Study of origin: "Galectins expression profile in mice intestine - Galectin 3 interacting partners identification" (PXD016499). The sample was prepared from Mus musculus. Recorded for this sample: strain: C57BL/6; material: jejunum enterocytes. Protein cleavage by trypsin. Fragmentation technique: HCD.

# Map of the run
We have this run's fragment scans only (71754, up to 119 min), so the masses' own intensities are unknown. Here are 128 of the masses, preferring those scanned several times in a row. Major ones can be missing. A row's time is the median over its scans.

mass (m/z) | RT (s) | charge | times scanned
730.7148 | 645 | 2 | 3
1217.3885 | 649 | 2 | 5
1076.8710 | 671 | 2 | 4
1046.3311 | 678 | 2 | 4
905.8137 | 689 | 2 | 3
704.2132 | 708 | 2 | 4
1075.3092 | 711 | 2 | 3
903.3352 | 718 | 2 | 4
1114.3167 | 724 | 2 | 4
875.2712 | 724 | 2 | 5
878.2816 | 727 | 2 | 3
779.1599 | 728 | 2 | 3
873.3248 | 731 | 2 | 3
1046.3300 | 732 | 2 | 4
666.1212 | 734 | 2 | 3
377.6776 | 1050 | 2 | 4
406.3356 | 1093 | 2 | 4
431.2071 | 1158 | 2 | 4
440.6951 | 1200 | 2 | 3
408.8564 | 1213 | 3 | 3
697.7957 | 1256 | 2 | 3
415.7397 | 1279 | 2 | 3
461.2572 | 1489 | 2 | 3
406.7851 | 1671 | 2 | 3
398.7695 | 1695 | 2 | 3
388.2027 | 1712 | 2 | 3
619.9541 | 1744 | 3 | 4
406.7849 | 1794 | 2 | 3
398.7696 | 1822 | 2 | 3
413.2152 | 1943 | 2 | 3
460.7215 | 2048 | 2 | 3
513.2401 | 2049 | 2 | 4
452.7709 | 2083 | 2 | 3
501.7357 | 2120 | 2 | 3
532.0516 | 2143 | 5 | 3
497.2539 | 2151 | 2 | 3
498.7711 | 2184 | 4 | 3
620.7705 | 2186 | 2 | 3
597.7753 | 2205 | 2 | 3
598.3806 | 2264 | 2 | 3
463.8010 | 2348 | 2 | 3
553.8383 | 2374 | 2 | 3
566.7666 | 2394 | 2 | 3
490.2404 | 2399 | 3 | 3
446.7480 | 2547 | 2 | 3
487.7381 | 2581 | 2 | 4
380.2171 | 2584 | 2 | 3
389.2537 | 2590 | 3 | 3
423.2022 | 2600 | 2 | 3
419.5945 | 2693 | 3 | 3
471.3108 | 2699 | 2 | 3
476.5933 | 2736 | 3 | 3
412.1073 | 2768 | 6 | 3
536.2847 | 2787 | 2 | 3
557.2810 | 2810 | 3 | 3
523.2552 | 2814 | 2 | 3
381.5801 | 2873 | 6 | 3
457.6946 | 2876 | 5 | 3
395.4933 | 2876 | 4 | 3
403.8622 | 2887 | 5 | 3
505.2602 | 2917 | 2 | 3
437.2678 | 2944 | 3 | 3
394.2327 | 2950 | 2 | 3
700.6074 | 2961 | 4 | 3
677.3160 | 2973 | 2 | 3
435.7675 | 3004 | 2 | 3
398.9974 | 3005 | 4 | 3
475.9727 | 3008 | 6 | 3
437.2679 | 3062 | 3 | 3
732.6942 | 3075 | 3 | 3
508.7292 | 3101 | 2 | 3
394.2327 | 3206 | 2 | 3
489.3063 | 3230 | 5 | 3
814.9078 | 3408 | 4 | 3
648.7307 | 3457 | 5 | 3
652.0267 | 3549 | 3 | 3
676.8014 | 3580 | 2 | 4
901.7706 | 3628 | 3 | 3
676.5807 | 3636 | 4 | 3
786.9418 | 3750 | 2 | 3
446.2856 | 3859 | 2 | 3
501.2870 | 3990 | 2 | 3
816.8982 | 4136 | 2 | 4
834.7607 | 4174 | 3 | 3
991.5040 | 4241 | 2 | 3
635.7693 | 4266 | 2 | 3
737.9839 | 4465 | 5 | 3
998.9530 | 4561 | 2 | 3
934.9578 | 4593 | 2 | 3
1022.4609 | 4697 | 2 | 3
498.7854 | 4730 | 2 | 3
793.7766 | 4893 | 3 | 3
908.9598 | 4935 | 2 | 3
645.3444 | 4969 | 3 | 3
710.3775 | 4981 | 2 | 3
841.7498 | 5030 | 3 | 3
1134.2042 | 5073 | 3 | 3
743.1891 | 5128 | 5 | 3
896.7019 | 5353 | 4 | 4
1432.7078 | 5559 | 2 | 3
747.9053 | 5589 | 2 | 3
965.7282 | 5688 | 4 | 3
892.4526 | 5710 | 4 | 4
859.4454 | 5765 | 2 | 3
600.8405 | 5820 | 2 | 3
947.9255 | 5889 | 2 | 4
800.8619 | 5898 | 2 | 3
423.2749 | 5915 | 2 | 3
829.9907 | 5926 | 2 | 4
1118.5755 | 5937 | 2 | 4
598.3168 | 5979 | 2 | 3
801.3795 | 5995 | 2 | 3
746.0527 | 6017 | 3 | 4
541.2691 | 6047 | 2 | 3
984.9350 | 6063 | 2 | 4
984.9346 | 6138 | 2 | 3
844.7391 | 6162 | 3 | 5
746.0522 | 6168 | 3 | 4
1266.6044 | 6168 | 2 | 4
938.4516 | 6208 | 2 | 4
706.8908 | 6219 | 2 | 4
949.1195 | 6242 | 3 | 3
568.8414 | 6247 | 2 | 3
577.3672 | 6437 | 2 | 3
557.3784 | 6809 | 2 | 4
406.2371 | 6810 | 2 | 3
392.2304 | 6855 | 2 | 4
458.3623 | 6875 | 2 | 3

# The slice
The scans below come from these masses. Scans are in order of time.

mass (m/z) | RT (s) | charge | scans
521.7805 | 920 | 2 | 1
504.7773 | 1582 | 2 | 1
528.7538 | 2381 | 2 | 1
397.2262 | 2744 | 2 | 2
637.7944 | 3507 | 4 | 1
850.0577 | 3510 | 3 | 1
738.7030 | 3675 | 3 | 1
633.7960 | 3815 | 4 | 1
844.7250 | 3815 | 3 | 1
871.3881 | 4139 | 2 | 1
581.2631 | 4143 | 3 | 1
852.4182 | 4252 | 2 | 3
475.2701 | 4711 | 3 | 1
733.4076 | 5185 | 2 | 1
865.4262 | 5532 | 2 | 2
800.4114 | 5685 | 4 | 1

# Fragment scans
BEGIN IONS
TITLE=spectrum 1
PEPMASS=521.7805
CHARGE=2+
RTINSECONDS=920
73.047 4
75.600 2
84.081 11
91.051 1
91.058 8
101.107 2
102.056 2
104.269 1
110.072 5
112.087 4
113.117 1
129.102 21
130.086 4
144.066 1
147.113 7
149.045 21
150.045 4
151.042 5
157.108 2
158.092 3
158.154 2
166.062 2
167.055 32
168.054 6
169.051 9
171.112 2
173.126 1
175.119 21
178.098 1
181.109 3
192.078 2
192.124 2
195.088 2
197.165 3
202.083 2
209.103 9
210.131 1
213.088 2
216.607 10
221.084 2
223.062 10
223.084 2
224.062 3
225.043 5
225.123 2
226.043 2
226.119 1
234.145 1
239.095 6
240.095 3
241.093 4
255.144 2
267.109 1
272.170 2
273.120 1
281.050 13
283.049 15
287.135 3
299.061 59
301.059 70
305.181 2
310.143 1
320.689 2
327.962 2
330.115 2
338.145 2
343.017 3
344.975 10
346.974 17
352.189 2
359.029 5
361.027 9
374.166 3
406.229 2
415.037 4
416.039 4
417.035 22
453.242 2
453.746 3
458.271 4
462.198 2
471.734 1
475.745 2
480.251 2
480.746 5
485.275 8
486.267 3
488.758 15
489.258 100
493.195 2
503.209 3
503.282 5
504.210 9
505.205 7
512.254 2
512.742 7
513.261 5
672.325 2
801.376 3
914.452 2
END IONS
Potential peptides:
#1 KIEHETGTK, probability 0.90
Fragment matches: 129.102 (y1-H2O), 84.081 (immonium K-NH3), 147.113 (y1), 110.072 (immonium H), 513.261 (parent-NH3^2), 130.086 (y1-NH3), 801.376 (y7), 406.229 (y4), 101.107 (a1), 914.452 (y8), 102.056 (immonium E), 305.181 (y3), 672.325 (y6)

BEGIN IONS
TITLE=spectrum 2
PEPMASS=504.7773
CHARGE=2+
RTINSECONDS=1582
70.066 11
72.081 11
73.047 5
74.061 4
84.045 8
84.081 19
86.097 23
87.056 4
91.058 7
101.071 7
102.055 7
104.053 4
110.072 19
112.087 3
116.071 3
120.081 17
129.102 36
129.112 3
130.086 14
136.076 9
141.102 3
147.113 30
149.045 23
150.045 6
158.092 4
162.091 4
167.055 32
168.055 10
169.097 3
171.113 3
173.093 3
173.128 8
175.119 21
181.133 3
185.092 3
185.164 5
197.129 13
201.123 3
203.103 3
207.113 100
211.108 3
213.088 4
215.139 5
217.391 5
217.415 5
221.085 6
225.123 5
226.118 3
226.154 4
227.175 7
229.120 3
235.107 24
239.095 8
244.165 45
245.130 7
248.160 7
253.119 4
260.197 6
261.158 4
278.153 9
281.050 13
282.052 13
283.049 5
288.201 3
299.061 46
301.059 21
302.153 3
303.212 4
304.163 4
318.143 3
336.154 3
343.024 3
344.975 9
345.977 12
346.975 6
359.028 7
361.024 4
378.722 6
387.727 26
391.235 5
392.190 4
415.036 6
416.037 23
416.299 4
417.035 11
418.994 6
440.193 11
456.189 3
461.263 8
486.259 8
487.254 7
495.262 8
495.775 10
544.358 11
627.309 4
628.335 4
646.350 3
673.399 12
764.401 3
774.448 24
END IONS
Potential peptides:
#1 SFTEQLRK, probability 0.99
Fragment matches: 207.113 (a2), 129.102 (y1-H2O), 147.113 (y1), 387.727 (y6^2), 774.448 (y6), 235.107 (b2), 86.097 (immonium L/I), 84.081 (immonium K-NH3), 120.081 (immonium F), 130.086 (y1-NH3), 673.399 (y5), 544.358 (y4), 495.775 (parent-H2O^2), 461.263 (y7^2), 84.045 (immonium E-H2O), 102.055 (immonium E), 101.071 (immonium Q), 378.722 (y6-H2O^2), 416.299 (y3), 303.212 (y2), 74.061 (immonium T), 336.154 (b3), 318.143 (b3-H2O), 112.087 (immonium R-NH3), 129.112 (immonium R)

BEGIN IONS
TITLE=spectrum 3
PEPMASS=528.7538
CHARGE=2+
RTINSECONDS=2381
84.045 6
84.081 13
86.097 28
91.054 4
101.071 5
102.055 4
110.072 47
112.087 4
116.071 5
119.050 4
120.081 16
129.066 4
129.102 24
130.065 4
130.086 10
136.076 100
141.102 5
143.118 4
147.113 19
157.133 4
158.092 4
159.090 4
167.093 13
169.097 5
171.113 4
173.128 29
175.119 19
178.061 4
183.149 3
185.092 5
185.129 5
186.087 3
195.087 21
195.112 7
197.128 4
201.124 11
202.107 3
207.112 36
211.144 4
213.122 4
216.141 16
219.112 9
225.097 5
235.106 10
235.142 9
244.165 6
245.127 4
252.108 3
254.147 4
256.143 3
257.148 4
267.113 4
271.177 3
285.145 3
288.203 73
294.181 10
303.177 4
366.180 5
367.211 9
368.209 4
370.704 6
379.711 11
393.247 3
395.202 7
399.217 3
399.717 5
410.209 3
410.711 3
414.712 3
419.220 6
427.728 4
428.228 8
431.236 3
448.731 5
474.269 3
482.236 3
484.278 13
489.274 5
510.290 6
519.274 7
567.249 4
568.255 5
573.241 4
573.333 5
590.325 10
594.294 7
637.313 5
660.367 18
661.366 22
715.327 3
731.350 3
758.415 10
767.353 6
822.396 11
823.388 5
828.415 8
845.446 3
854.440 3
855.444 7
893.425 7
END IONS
Potential peptides:
#1 YAGQEDVFK, probability 0.99
Fragment matches: 136.076 (immonium Y), 207.112 (a2), 129.102 (y1-H2O), 147.113 (y1), 120.081 (immonium F), 84.081 (immonium K-NH3), 822.396 (y7), 235.106 (b2), 130.086 (y1-NH3), 294.181 (y2), 893.425 (y8), 84.045 (immonium E-H2O), 637.313 (y5), 101.071 (immonium Q), 102.055 (immonium E), 393.247 (y3)
Likely co-fragmented peptide: VYMGHGGKPWVSDFNHPHYQAGR, 5+, precursor 528.85. Ions: 175.119 (y1), 303.177 (y3), 431.236 (y4), 594.294 (y5), 731.350 (y6)

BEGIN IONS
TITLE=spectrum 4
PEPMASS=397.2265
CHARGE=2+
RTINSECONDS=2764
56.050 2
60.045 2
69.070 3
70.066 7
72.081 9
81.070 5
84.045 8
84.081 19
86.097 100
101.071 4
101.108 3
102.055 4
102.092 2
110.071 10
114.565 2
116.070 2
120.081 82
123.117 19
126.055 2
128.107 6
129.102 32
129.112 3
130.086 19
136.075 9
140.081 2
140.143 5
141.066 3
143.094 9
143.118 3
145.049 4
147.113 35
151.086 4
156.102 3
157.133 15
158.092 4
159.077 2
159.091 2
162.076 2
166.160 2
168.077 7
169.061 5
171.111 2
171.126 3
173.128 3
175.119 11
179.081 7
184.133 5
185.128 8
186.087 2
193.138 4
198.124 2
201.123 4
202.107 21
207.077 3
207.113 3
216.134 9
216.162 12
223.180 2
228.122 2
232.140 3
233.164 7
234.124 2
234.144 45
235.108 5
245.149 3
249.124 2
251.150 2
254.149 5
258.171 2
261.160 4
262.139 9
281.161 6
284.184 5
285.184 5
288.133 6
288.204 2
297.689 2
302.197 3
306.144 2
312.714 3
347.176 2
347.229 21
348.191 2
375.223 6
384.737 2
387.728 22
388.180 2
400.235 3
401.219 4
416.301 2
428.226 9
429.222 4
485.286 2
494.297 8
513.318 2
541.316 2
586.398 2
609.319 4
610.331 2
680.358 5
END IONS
Potential peptides:
#1 IASFLDK, probability 0.95
Fragment matches: 86.097 (immonium L/I), 120.081 (immonium F), 147.113 (y1), 129.102 (y1-H2O), 130.086 (y1-NH3), 84.081 (immonium K-NH3), 157.133 (a2), 262.139 (y2), 185.128 (b2), 375.223 (y3), 288.133 (int ASF-H2O), 680.358 (y6), 254.149 (b3-H2O), 609.319 (y5), 401.219 (b4-H2O), 101.108 (immonium K), 348.191 (int SFL), 60.045 (immonium S), 306.144 (int ASF)

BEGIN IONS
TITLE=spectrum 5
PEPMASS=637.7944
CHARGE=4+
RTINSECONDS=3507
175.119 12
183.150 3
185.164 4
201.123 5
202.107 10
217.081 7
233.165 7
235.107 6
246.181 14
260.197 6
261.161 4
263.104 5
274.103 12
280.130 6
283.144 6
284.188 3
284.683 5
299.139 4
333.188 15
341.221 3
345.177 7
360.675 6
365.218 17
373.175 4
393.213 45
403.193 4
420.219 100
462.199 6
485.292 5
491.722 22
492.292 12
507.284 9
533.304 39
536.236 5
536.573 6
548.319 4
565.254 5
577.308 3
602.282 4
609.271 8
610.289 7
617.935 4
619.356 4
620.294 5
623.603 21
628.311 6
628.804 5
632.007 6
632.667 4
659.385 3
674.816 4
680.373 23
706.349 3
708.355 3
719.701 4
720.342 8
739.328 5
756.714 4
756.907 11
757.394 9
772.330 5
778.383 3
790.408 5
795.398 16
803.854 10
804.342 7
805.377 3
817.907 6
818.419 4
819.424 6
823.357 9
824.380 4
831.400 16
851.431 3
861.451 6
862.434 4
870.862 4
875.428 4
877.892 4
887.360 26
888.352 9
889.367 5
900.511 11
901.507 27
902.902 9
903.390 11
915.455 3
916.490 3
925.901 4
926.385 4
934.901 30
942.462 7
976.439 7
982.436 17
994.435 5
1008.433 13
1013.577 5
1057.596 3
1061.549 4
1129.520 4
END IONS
Potential peptides:
#1 KAM[Oxidation]DFYDPARHEEFDFISGTR, probability 0.99
Fragment matches: 420.219 (y4), 533.304 (y5), 934.901 (b15^2), 887.360 (b7), 680.373 (y6), 623.603 (b15^3), 795.398 (y7), 831.400 (y14^2), 333.188 (y3), 1008.433 (b16^2), 175.119 (y1), 803.854 (b13^2), 823.357 (b7-CH4SO), 609.271 (b5), 720.342 (int PARHEE), 233.165 (int FI-CO), 942.462 (y8), 462.199 (b4), 536.573 (b13^3+i), 235.107 (int DF-CO), 263.104 (int DF), 201.123 (int IS), 536.236 (b13^3), 739.328 (b12^2), 772.330 (b6), 403.193 (y4-NH3), 926.385 (b15-NH3^2), 674.816 (b11^2), 261.161 (int FI), 925.901 (b15-H2O^2)

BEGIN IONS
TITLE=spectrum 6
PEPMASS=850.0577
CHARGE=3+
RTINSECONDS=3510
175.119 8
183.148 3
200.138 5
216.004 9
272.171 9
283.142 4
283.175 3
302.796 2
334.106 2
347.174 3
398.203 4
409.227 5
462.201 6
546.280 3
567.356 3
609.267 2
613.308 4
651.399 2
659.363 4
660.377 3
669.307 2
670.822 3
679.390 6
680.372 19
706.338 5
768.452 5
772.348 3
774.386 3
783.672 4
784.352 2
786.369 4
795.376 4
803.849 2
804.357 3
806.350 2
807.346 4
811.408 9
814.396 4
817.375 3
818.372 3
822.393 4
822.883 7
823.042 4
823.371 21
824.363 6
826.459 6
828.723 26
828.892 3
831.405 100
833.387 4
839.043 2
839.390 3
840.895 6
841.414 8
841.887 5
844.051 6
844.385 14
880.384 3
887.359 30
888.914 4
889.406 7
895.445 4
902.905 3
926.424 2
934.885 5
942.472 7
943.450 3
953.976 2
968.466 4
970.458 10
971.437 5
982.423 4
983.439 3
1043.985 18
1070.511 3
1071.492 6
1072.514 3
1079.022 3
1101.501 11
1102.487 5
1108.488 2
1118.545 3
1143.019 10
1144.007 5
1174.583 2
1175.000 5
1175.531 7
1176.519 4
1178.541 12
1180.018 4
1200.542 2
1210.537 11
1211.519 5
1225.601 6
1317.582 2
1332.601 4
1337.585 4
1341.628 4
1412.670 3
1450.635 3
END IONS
The same neutral mass as scan 5, in a different charge state and at about the same time. Shared peaks include scan 5's b6, b7, b13^2, b15^2, y1, y6, y8 and y14^2.
Potential peptides:
#1 KAM[Oxidation]DFYDPARHEEFDFISGTR, probability 0.99
Fragment matches: 831.405 (y14^2), 887.359 (b7), 828.723 (parent-CH4SO^3), 680.372 (y6), 1043.985 (y17^2), 844.385 (parent-NH3^3), 1178.541 (b20-H2O^2), 1210.537 (y20^2), 1101.501 (y18^2), 970.458 (y16^2), 1143.019 (y19-CH4SO^2), 175.119 (y1), 822.883 (y14-NH3^2), 942.472 (y8), 462.201 (b4), 1071.492 (y9), 844.051 (parent-H2O^3), 1175.000 (y19^2), 934.885 (b15^2), 200.138 (b2), 888.914 (y15^2), 398.203 (y7^2), 822.393 (y14-H2O^2), 283.175 (b3-CH4SO), 772.348 (b6), 804.357 (b13^2+i), 347.174 (b3), 609.267 (b5), 669.307 (y11^2), 1108.488 (b18^2), 334.106 (int AM[Oxidation]D), 1200.542 (y10), 803.849 (b13^2)

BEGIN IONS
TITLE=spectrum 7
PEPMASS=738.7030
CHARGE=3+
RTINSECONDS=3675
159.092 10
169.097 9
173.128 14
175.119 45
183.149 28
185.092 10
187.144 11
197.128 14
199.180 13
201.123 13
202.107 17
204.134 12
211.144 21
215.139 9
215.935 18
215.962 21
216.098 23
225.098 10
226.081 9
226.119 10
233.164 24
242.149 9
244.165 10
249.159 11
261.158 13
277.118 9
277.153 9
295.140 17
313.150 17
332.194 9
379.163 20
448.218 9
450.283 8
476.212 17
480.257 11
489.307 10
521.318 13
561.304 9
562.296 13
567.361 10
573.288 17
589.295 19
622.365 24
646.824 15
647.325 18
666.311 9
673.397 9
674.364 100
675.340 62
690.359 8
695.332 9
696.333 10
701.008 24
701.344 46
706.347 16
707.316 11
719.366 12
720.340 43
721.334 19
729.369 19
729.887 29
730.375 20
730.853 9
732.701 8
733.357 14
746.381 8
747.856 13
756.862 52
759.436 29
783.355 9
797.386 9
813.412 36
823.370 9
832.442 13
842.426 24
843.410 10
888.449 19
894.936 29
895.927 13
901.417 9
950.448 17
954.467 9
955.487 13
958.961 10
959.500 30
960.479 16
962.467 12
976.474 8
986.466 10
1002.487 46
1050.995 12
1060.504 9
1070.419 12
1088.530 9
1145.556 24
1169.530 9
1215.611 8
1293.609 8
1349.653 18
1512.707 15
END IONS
Potential peptides:
#1 LPSQYLYGFGEAEHTAFKR, probability 0.99
Fragment matches: 675.340 (y12^2), 756.862 (y13^2), 1002.487 (y17^2), 701.344 (y18^3+i), 175.119 (y1), 813.412 (y14^2), 959.500 (y8), 894.936 (y15^2), 759.436 (y6), 183.149 (a2), 701.008 (y18^3), 1145.556 (y10), 622.365 (y5), 211.144 (b2), 379.163 (int SQY), 589.295 (b5), 1349.653 (y12), 647.325 (y11^2+i), 295.140 (int PSQ-H2O), 313.150 (int PSQ), 573.288 (y10^2), 950.448 (y16-NH3^2), 476.212 (int PSQY), 646.824 (y11^2), 1512.707 (y13), 521.318 (y4), 261.158 (y4^2), 747.856 (y13-H2O^2), 1050.995 (y18^2), 480.257 (y8^2), 958.961 (y16^2), 1088.530 (y9), 561.304 (a5), 732.701 (parent-H2O^3), 450.283 (y3)

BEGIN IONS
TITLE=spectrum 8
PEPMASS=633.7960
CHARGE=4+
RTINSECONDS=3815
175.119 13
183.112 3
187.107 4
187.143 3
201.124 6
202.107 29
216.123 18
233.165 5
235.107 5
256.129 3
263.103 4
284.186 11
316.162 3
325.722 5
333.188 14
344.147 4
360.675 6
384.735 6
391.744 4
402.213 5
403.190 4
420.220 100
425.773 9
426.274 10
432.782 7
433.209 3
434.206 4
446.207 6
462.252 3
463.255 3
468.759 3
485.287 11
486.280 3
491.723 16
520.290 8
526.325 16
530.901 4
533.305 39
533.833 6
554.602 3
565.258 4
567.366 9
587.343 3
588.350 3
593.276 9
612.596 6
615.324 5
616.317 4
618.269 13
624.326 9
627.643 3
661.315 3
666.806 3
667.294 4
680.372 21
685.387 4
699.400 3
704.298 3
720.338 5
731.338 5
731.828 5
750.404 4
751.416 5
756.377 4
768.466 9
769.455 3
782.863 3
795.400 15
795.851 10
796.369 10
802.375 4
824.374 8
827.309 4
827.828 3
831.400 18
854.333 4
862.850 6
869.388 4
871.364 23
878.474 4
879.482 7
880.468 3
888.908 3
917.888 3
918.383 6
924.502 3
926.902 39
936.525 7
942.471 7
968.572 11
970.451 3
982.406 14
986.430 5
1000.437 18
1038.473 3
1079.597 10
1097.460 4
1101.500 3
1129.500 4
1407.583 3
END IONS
Compared with scan 5, this peptide measures about 15.99 Da lighter. Shared peaks include scan 5's y1, y3, y4, y5, y6, y7, y8 and y14^2. Shifted by that mass, divided by the ion's charge: that scan's b4 to 446.207, b5 to 593.276, b7 to 871.364, b11^2 to 666.806, b12^2 to 731.338.
Potential peptides:
#1 KAMDFYDPARHEEFDFISGTR, probability 0.99
Fragment matches: 420.220 (y4), 926.902 (b15^2), 533.305 (y5), 871.364 (b7), 680.372 (y6), 831.400 (y14^2), 1000.437 (b16^2), 795.400 (y7), 333.188 (y3), 618.269 (b15^3), 175.119 (y1), 795.851 (b13^2), 593.276 (b5), 942.471 (y8), 201.124 (int IS), 446.207 (b4), 918.383 (b15-NH3^2), 235.107 (int DF-CO), 720.338 (int PARHEE), 731.338 (b12^2), 402.213 (y4-H2O), 403.190 (y4-NH3), 263.103 (int DF), 667.294 (b16^3), 854.333 (b7-NH3), 869.388 (b14^2), 530.901 (b13^3), 183.112 (b2-NH3), 917.888 (b15-H2O^2), 1101.500 (y18^2), 970.451 (y16^2), 554.602 (y14^3), 316.162 (y3-NH3), 666.806 (b11^2)

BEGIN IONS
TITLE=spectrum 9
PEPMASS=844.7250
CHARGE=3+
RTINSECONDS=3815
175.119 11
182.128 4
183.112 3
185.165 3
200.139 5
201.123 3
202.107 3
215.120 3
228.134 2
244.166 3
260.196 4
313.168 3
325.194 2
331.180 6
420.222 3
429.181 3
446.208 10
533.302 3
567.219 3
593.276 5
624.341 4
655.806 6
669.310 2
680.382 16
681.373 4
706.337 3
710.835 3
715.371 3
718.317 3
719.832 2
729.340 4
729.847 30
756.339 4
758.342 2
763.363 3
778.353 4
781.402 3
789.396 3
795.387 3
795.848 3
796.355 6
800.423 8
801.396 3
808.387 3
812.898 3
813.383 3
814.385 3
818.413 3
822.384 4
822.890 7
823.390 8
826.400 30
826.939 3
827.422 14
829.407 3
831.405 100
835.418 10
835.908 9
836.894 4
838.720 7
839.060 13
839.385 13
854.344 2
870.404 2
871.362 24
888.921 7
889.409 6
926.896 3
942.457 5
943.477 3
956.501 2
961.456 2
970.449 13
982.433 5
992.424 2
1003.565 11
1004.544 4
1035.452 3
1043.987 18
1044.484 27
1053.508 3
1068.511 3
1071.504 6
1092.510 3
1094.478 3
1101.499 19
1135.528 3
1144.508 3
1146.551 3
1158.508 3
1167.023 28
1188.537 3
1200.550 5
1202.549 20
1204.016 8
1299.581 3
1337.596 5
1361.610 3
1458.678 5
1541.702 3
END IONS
The same neutral mass as scan 8, at another charge and at about the same time. The peaks in common include that scan's y4, y5, y6, y7, y8, y14^2, y16^2 and y18^2.
Potential peptides:
#1 KAMDFYDPARHEEFDFISGTR, probability 0.99
Fragment matches: 831.405 (y14^2), 1167.023 (y19^2), 1044.484 (y17^2+i), 871.362 (b7), 1202.549 (y20^2), 1101.499 (y18^2), 1043.987 (y17^2), 680.382 (y6), 839.060 (parent-NH3^3), 970.449 (y16^2), 175.119 (y1), 446.208 (b4), 823.390 (y14-NH3^2+i), 888.921 (y15^2), 822.890 (y14-NH3^2), 838.720 (parent-H2O^3), 1071.504 (y9), 331.180 (b3), 1337.596 (y11), 200.139 (b2), 942.457 (y8), 593.276 (b5), 1200.550 (y10), 822.384 (y14-H2O^2), 756.339 (b6), 182.128 (b2-H2O), 778.353 (y19^3), 201.123 (int IS), 926.896 (b15^2), 1158.508 (y19-NH3^2), 183.112 (b2-NH3), 420.222 (y4), 1035.452 (y17-NH3^2), 533.302 (y5), 795.848 (b13^2), 313.168 (b3-H2O), 1092.510 (y18-H2O^2), 429.181 (b4-NH3), 1053.508 (y9-H2O), 795.387 (y7), 854.344 (b7-NH3), 961.456 (y16-H2O^2), 669.310 (y11^2)

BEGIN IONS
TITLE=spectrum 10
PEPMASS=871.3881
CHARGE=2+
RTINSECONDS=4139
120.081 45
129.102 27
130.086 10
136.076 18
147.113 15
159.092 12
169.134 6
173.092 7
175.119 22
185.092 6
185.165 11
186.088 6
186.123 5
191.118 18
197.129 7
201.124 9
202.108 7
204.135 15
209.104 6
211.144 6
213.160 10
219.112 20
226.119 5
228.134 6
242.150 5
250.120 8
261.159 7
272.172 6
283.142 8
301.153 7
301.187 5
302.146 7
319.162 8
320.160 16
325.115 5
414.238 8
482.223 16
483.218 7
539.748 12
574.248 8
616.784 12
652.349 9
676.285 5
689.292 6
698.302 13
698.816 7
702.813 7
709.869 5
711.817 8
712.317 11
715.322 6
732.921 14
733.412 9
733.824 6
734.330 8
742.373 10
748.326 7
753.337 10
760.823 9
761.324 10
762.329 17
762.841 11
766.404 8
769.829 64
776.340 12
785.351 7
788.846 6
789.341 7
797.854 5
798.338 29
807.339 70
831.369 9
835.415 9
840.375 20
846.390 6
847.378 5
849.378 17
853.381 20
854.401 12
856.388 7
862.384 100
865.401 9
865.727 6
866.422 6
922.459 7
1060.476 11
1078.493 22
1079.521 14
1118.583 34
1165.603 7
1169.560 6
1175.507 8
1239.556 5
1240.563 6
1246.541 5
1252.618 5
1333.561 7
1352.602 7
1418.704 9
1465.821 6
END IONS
Potential peptides: no confident match

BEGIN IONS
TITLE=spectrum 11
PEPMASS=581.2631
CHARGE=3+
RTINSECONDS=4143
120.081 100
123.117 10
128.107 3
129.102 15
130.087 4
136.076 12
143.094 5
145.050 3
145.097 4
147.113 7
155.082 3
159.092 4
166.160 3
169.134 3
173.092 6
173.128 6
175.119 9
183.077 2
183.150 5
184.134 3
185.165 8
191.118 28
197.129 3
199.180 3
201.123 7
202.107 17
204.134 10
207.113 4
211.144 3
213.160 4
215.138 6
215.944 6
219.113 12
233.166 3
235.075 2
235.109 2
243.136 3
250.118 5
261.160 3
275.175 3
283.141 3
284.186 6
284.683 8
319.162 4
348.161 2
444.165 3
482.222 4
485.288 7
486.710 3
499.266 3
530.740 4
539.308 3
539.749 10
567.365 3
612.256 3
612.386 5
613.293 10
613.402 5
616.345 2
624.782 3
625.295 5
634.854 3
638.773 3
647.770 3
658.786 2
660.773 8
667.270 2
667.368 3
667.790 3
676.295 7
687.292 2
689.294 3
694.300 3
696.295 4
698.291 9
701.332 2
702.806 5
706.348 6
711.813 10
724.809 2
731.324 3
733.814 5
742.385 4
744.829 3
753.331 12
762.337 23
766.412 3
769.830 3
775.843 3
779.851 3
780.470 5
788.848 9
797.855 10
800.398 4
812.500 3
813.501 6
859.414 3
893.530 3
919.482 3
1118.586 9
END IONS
Potential peptides:
#1 FATASADGQIFIYDGK plus a calcium ion in place of two protons (+37.947 Da), site not determined, probability 0.90
Fragment matches: 120.081 (immonium F), 191.118 (a2), 762.337 (y14^2), 129.102 (y1-H2O), 136.076 (immonium Y), 753.331 (y14-H2O^2), 219.113 (b2), 711.813 (y13^2), 797.855 (y15^2), 204.134 (y2), 788.848 (y15-H2O^2), 676.295 (y12^2), 147.113 (y1), 173.092 (int AT), 702.806 (y13-H2O^2), 482.222 (y4), 130.087 (y1-NH3), 319.162 (y3), 145.097 (int AT-CO), 261.160 (int IF), 155.082 (int AT-H2O), 233.166 (int IF-CO)

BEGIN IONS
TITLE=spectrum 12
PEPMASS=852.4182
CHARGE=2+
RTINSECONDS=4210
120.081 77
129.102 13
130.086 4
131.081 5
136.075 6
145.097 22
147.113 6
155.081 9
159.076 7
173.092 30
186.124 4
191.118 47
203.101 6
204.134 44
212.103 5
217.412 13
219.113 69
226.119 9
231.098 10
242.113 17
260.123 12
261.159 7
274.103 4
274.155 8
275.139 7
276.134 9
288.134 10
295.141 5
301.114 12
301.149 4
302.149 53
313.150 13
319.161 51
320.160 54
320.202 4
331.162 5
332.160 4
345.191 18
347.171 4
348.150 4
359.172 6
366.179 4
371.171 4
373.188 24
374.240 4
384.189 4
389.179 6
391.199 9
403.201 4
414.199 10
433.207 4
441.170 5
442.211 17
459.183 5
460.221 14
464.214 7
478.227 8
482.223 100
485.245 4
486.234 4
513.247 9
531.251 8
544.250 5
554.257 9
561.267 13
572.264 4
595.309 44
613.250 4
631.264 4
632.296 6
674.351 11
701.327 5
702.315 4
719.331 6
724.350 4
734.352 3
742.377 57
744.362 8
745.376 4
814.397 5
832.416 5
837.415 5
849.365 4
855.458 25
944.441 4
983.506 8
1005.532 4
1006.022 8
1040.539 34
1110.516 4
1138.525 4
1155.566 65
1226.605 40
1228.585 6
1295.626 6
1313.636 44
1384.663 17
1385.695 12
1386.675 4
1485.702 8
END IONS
Against scan 11, the neutral mass is about 37.95 Da lighter. The peaks in common include that scan's b2, y1, y2, y3 and y4.
Potential peptides:
#1 FATASADGQIFIYDGK, probability 0.99
Fragment matches: 482.223 (y4), 120.081 (immonium F), 219.113 (b2), 1155.566 (y10), 742.377 (y6), 320.160 (b3), 302.149 (b3-H2O), 319.161 (y3), 191.118 (a2), 204.134 (y2), 1313.636 (y12), 595.309 (y5), 1226.605 (y11), 1040.539 (y9), 173.092 (int AT), 855.458 (y7), 373.188 (b4-H2O), 145.097 (int AT-CO), 242.113 (int TAS-H2O), 1384.663 (y13), 460.221 (b5-H2O), 129.102 (y1-H2O), 260.123 (int TAS), 301.114 (int DGQ), 414.199 (int DGQI), 391.199 (b4), 155.081 (int AT-H2O), 478.227 (b5), 531.251 (b6-H2O), 159.076 (int AS), 261.159 (int IF), 464.214 (y4-H2O), 147.113 (y1), 1295.626 (y12-H2O), 136.075 (immonium Y), 131.081 (int AS-CO), 331.162 (int ATAS), 186.124 (y2-H2O), 301.149 (y3-H2O), 849.365 (b9), 944.441 (b10-H2O), 130.086 (y1-NH3), 274.103 (int SAD), 734.352 (y14-H2O^2)

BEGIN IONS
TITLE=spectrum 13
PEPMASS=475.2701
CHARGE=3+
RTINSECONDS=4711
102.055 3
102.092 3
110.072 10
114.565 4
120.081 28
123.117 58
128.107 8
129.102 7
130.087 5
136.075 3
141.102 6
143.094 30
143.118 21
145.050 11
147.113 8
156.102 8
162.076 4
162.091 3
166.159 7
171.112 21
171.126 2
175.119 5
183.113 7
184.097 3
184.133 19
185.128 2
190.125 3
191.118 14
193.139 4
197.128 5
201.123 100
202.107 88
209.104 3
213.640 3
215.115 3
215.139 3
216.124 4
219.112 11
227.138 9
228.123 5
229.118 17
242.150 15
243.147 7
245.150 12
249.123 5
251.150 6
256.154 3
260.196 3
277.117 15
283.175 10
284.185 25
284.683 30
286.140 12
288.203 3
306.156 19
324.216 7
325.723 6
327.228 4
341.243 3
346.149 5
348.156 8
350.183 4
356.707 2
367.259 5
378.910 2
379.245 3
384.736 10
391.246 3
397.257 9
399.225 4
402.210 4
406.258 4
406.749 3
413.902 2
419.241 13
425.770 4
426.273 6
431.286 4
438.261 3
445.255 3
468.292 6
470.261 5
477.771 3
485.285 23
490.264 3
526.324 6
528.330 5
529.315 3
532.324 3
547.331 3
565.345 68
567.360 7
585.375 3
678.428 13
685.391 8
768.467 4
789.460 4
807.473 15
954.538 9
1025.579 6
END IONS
Potential peptides:
#1 DLGLAFEIPAHIK, probability 0.99
Fragment matches: 201.123 (a2), 565.345 (y5), 120.081 (immonium F), 306.156 (int PAH), 229.118 (b2), 807.473 (y7), 242.150 (int GLA), 678.428 (y6), 419.241 (int IPAH), 286.140 (b3), 110.072 (immonium H), 283.175 (y5^2), 954.538 (y8), 397.257 (y3), 147.113 (y1), 348.156 (int AFE), 129.102 (y1-H2O), 1025.579 (y9), 468.292 (y4), 130.087 (y1-NH3), 470.261 (b5), 399.225 (b4), 789.460 (y7-H2O), 379.245 (y3-H2O), 102.055 (immonium E), 477.771 (y8^2), 260.196 (y2)

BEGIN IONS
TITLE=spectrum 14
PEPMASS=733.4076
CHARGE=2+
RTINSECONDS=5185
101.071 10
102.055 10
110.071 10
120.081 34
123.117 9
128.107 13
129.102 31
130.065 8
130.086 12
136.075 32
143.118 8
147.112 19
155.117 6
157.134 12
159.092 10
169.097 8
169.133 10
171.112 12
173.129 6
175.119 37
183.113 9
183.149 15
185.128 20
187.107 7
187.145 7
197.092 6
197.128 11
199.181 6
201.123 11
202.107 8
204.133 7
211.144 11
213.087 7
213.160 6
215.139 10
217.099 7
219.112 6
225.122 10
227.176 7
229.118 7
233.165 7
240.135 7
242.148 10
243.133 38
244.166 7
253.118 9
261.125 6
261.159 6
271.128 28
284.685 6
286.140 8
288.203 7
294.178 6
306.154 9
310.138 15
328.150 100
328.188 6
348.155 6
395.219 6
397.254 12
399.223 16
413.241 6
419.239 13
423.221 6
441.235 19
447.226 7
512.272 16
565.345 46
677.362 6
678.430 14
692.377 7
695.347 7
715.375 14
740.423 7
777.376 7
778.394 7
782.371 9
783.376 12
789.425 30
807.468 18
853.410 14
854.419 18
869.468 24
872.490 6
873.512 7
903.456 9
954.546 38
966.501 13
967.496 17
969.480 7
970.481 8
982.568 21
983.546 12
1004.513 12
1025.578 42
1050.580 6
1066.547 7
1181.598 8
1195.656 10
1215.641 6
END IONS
Compared with scan 13, this peptide measures about 42.01 Da heavier. The peaks in common include that scan's y1, y3, y5, y6, y7, y8 and y9. Moved by the same mass: scan 13's b2 to 271.128, b3 to 328.150, b4 to 441.235, b5 to 512.272.
Potential peptides:
#1 [Acetyl]-DLGLAFEIPAHIK, probability 0.60
#2 other, probability 0.40
Fragment matches: 328.150 (b3), 565.345 (y5), 1025.578 (y9), 954.546 (y8), 243.133 (a2), 120.081 (immonium F), 129.102 (y1-H2O), 271.128 (b2), 441.235 (b4), 147.112 (y1), 807.468 (y7), 512.272 (b5), 310.138 (b3-H2O), 678.430 (y6), 419.239 (int IPAH), 397.254 (y3), 130.086 (y1-NH3), 110.071 (immonium H), 102.055 (immonium E), 242.148 (int GLA), 253.118 (b2-H2O), 306.154 (int PAH), 348.155 (int AFE), 423.221 (b4-H2O), 413.241 (a4)

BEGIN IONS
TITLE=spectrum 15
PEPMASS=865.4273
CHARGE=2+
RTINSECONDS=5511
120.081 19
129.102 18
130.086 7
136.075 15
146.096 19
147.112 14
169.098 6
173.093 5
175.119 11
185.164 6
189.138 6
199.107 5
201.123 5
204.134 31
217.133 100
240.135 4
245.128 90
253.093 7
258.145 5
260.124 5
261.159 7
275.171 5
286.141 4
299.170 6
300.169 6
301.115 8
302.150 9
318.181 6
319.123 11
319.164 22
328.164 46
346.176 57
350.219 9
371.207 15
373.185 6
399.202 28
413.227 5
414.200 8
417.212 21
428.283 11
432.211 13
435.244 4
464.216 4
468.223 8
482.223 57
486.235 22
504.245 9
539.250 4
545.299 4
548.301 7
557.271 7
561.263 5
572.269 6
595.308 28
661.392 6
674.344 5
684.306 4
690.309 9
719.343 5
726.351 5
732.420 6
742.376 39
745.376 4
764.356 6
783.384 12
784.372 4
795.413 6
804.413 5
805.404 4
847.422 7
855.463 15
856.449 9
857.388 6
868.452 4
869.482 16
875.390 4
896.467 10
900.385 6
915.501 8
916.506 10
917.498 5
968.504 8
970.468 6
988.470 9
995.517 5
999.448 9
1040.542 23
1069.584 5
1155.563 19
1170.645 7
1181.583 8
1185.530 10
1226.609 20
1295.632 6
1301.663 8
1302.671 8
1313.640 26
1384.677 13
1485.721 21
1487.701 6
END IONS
Against scan 12, this peptide measures about 26.02 Da heavier. The peaks in common include that scan's y5, y6, y7, y9, y10, y11, y12 and y13. Shifted by that mass: scan 12's b2 to 245.128, b3 to 346.176, b4 to 417.212, b5 to 504.245, b9 to 875.390.
Potential peptides:
#1 [Delta:H(2)C(2)]-FATASADGQIFIYDGK, probability 0.75
#2 other, probability 0.25
Fragment matches: 217.133 (a2), 245.128 (b2), 346.176 (b3), 482.223 (y4), 328.164 (b3-H2O), 742.376 (y6), 204.134 (y2), 595.308 (y5), 399.202 (b4-H2O), 1313.640 (y12), 1040.542 (y9), 486.235 (b5-H2O), 319.164 (y3), 1485.721 (y14), 417.212 (b4), 1226.609 (y11), 1155.563 (y10), 146.096 (a1), 120.081 (immonium F), 129.102 (y1-H2O), 855.463 (y7), 136.075 (immonium Y), 147.112 (y1), 1384.677 (y13), 988.470 (b10), 504.245 (b5), 690.309 (b7), 414.200 (int DGQI), 301.115 (int DGQ), 261.159 (int IF), 130.086 (y1-NH3), 557.271 (b6-H2O), 857.388 (b9-H2O), 1295.632 (y12-H2O), 318.181 (a3), 299.170 (int GQI), 970.468 (b10-H2O), 173.093 (int AT), 260.124 (int TAS), 875.390 (b9), 539.250 (int FIYD), 464.216 (y4-H2O)

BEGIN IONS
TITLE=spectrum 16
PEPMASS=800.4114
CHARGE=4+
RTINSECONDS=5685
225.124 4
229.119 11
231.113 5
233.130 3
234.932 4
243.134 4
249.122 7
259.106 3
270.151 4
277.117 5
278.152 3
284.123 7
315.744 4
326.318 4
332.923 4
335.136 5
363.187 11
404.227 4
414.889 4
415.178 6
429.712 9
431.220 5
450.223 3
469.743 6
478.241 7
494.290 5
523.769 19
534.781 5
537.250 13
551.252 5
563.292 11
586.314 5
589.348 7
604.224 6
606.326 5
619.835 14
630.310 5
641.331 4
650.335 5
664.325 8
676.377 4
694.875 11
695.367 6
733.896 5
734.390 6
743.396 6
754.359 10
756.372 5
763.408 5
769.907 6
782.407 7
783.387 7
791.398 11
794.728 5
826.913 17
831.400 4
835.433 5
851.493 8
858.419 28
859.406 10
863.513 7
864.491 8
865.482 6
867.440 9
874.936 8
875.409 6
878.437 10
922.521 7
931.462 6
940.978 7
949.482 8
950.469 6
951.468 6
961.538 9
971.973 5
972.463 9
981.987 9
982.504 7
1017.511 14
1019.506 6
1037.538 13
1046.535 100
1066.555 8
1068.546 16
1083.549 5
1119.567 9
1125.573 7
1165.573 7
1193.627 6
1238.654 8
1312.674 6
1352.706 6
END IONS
Potential peptides:
#1 PVTTPEEIAQVATISANGDKDIGNIISDAMK, probability 0.90
Fragment matches: 1017.511 (y20^2), 754.359 (b7), 867.440 (b8), 981.987 (y19^2), 664.325 (y6), 1066.555 (b10), 874.936 (y17^2), 931.462 (y18^2), 551.252 (y5), 831.400 (y16^2), 278.152 (y2)

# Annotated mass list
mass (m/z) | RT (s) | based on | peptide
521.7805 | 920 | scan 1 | KIEHETGTK
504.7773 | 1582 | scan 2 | SFTEQLRK
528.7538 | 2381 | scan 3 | YAGQEDVFK
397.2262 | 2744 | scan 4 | IASFLDK
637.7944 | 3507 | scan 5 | KAM[Oxidation]DFYDPARHEEFDFISGTR
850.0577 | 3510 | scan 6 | KAM[Oxidation]DFYDPARHEEFDFISGTR
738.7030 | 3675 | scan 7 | LPSQYLYGFGEAEHTAFKR
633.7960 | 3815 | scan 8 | KAMDFYDPARHEEFDFISGTR
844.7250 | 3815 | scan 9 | KAMDFYDPARHEEFDFISGTR
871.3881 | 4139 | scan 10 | unlabelled
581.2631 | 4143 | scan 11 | FATASADGQIFIYDGK with a calcium ion in place of two protons (+37.947 Da) (unlocalised)
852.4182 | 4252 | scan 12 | FATASADGQIFIYDGK
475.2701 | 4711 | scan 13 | DLGLAFEIPAHIK
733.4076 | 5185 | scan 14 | [Acetyl]-DLGLAFEIPAHIK (uncertain)
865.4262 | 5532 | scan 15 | [Delta:H(2)C(2)]-FATASADGQIFIYDGK (uncertain)
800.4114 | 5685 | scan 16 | PVTTPEEIAQVATISANGDKDIGNIISDAMK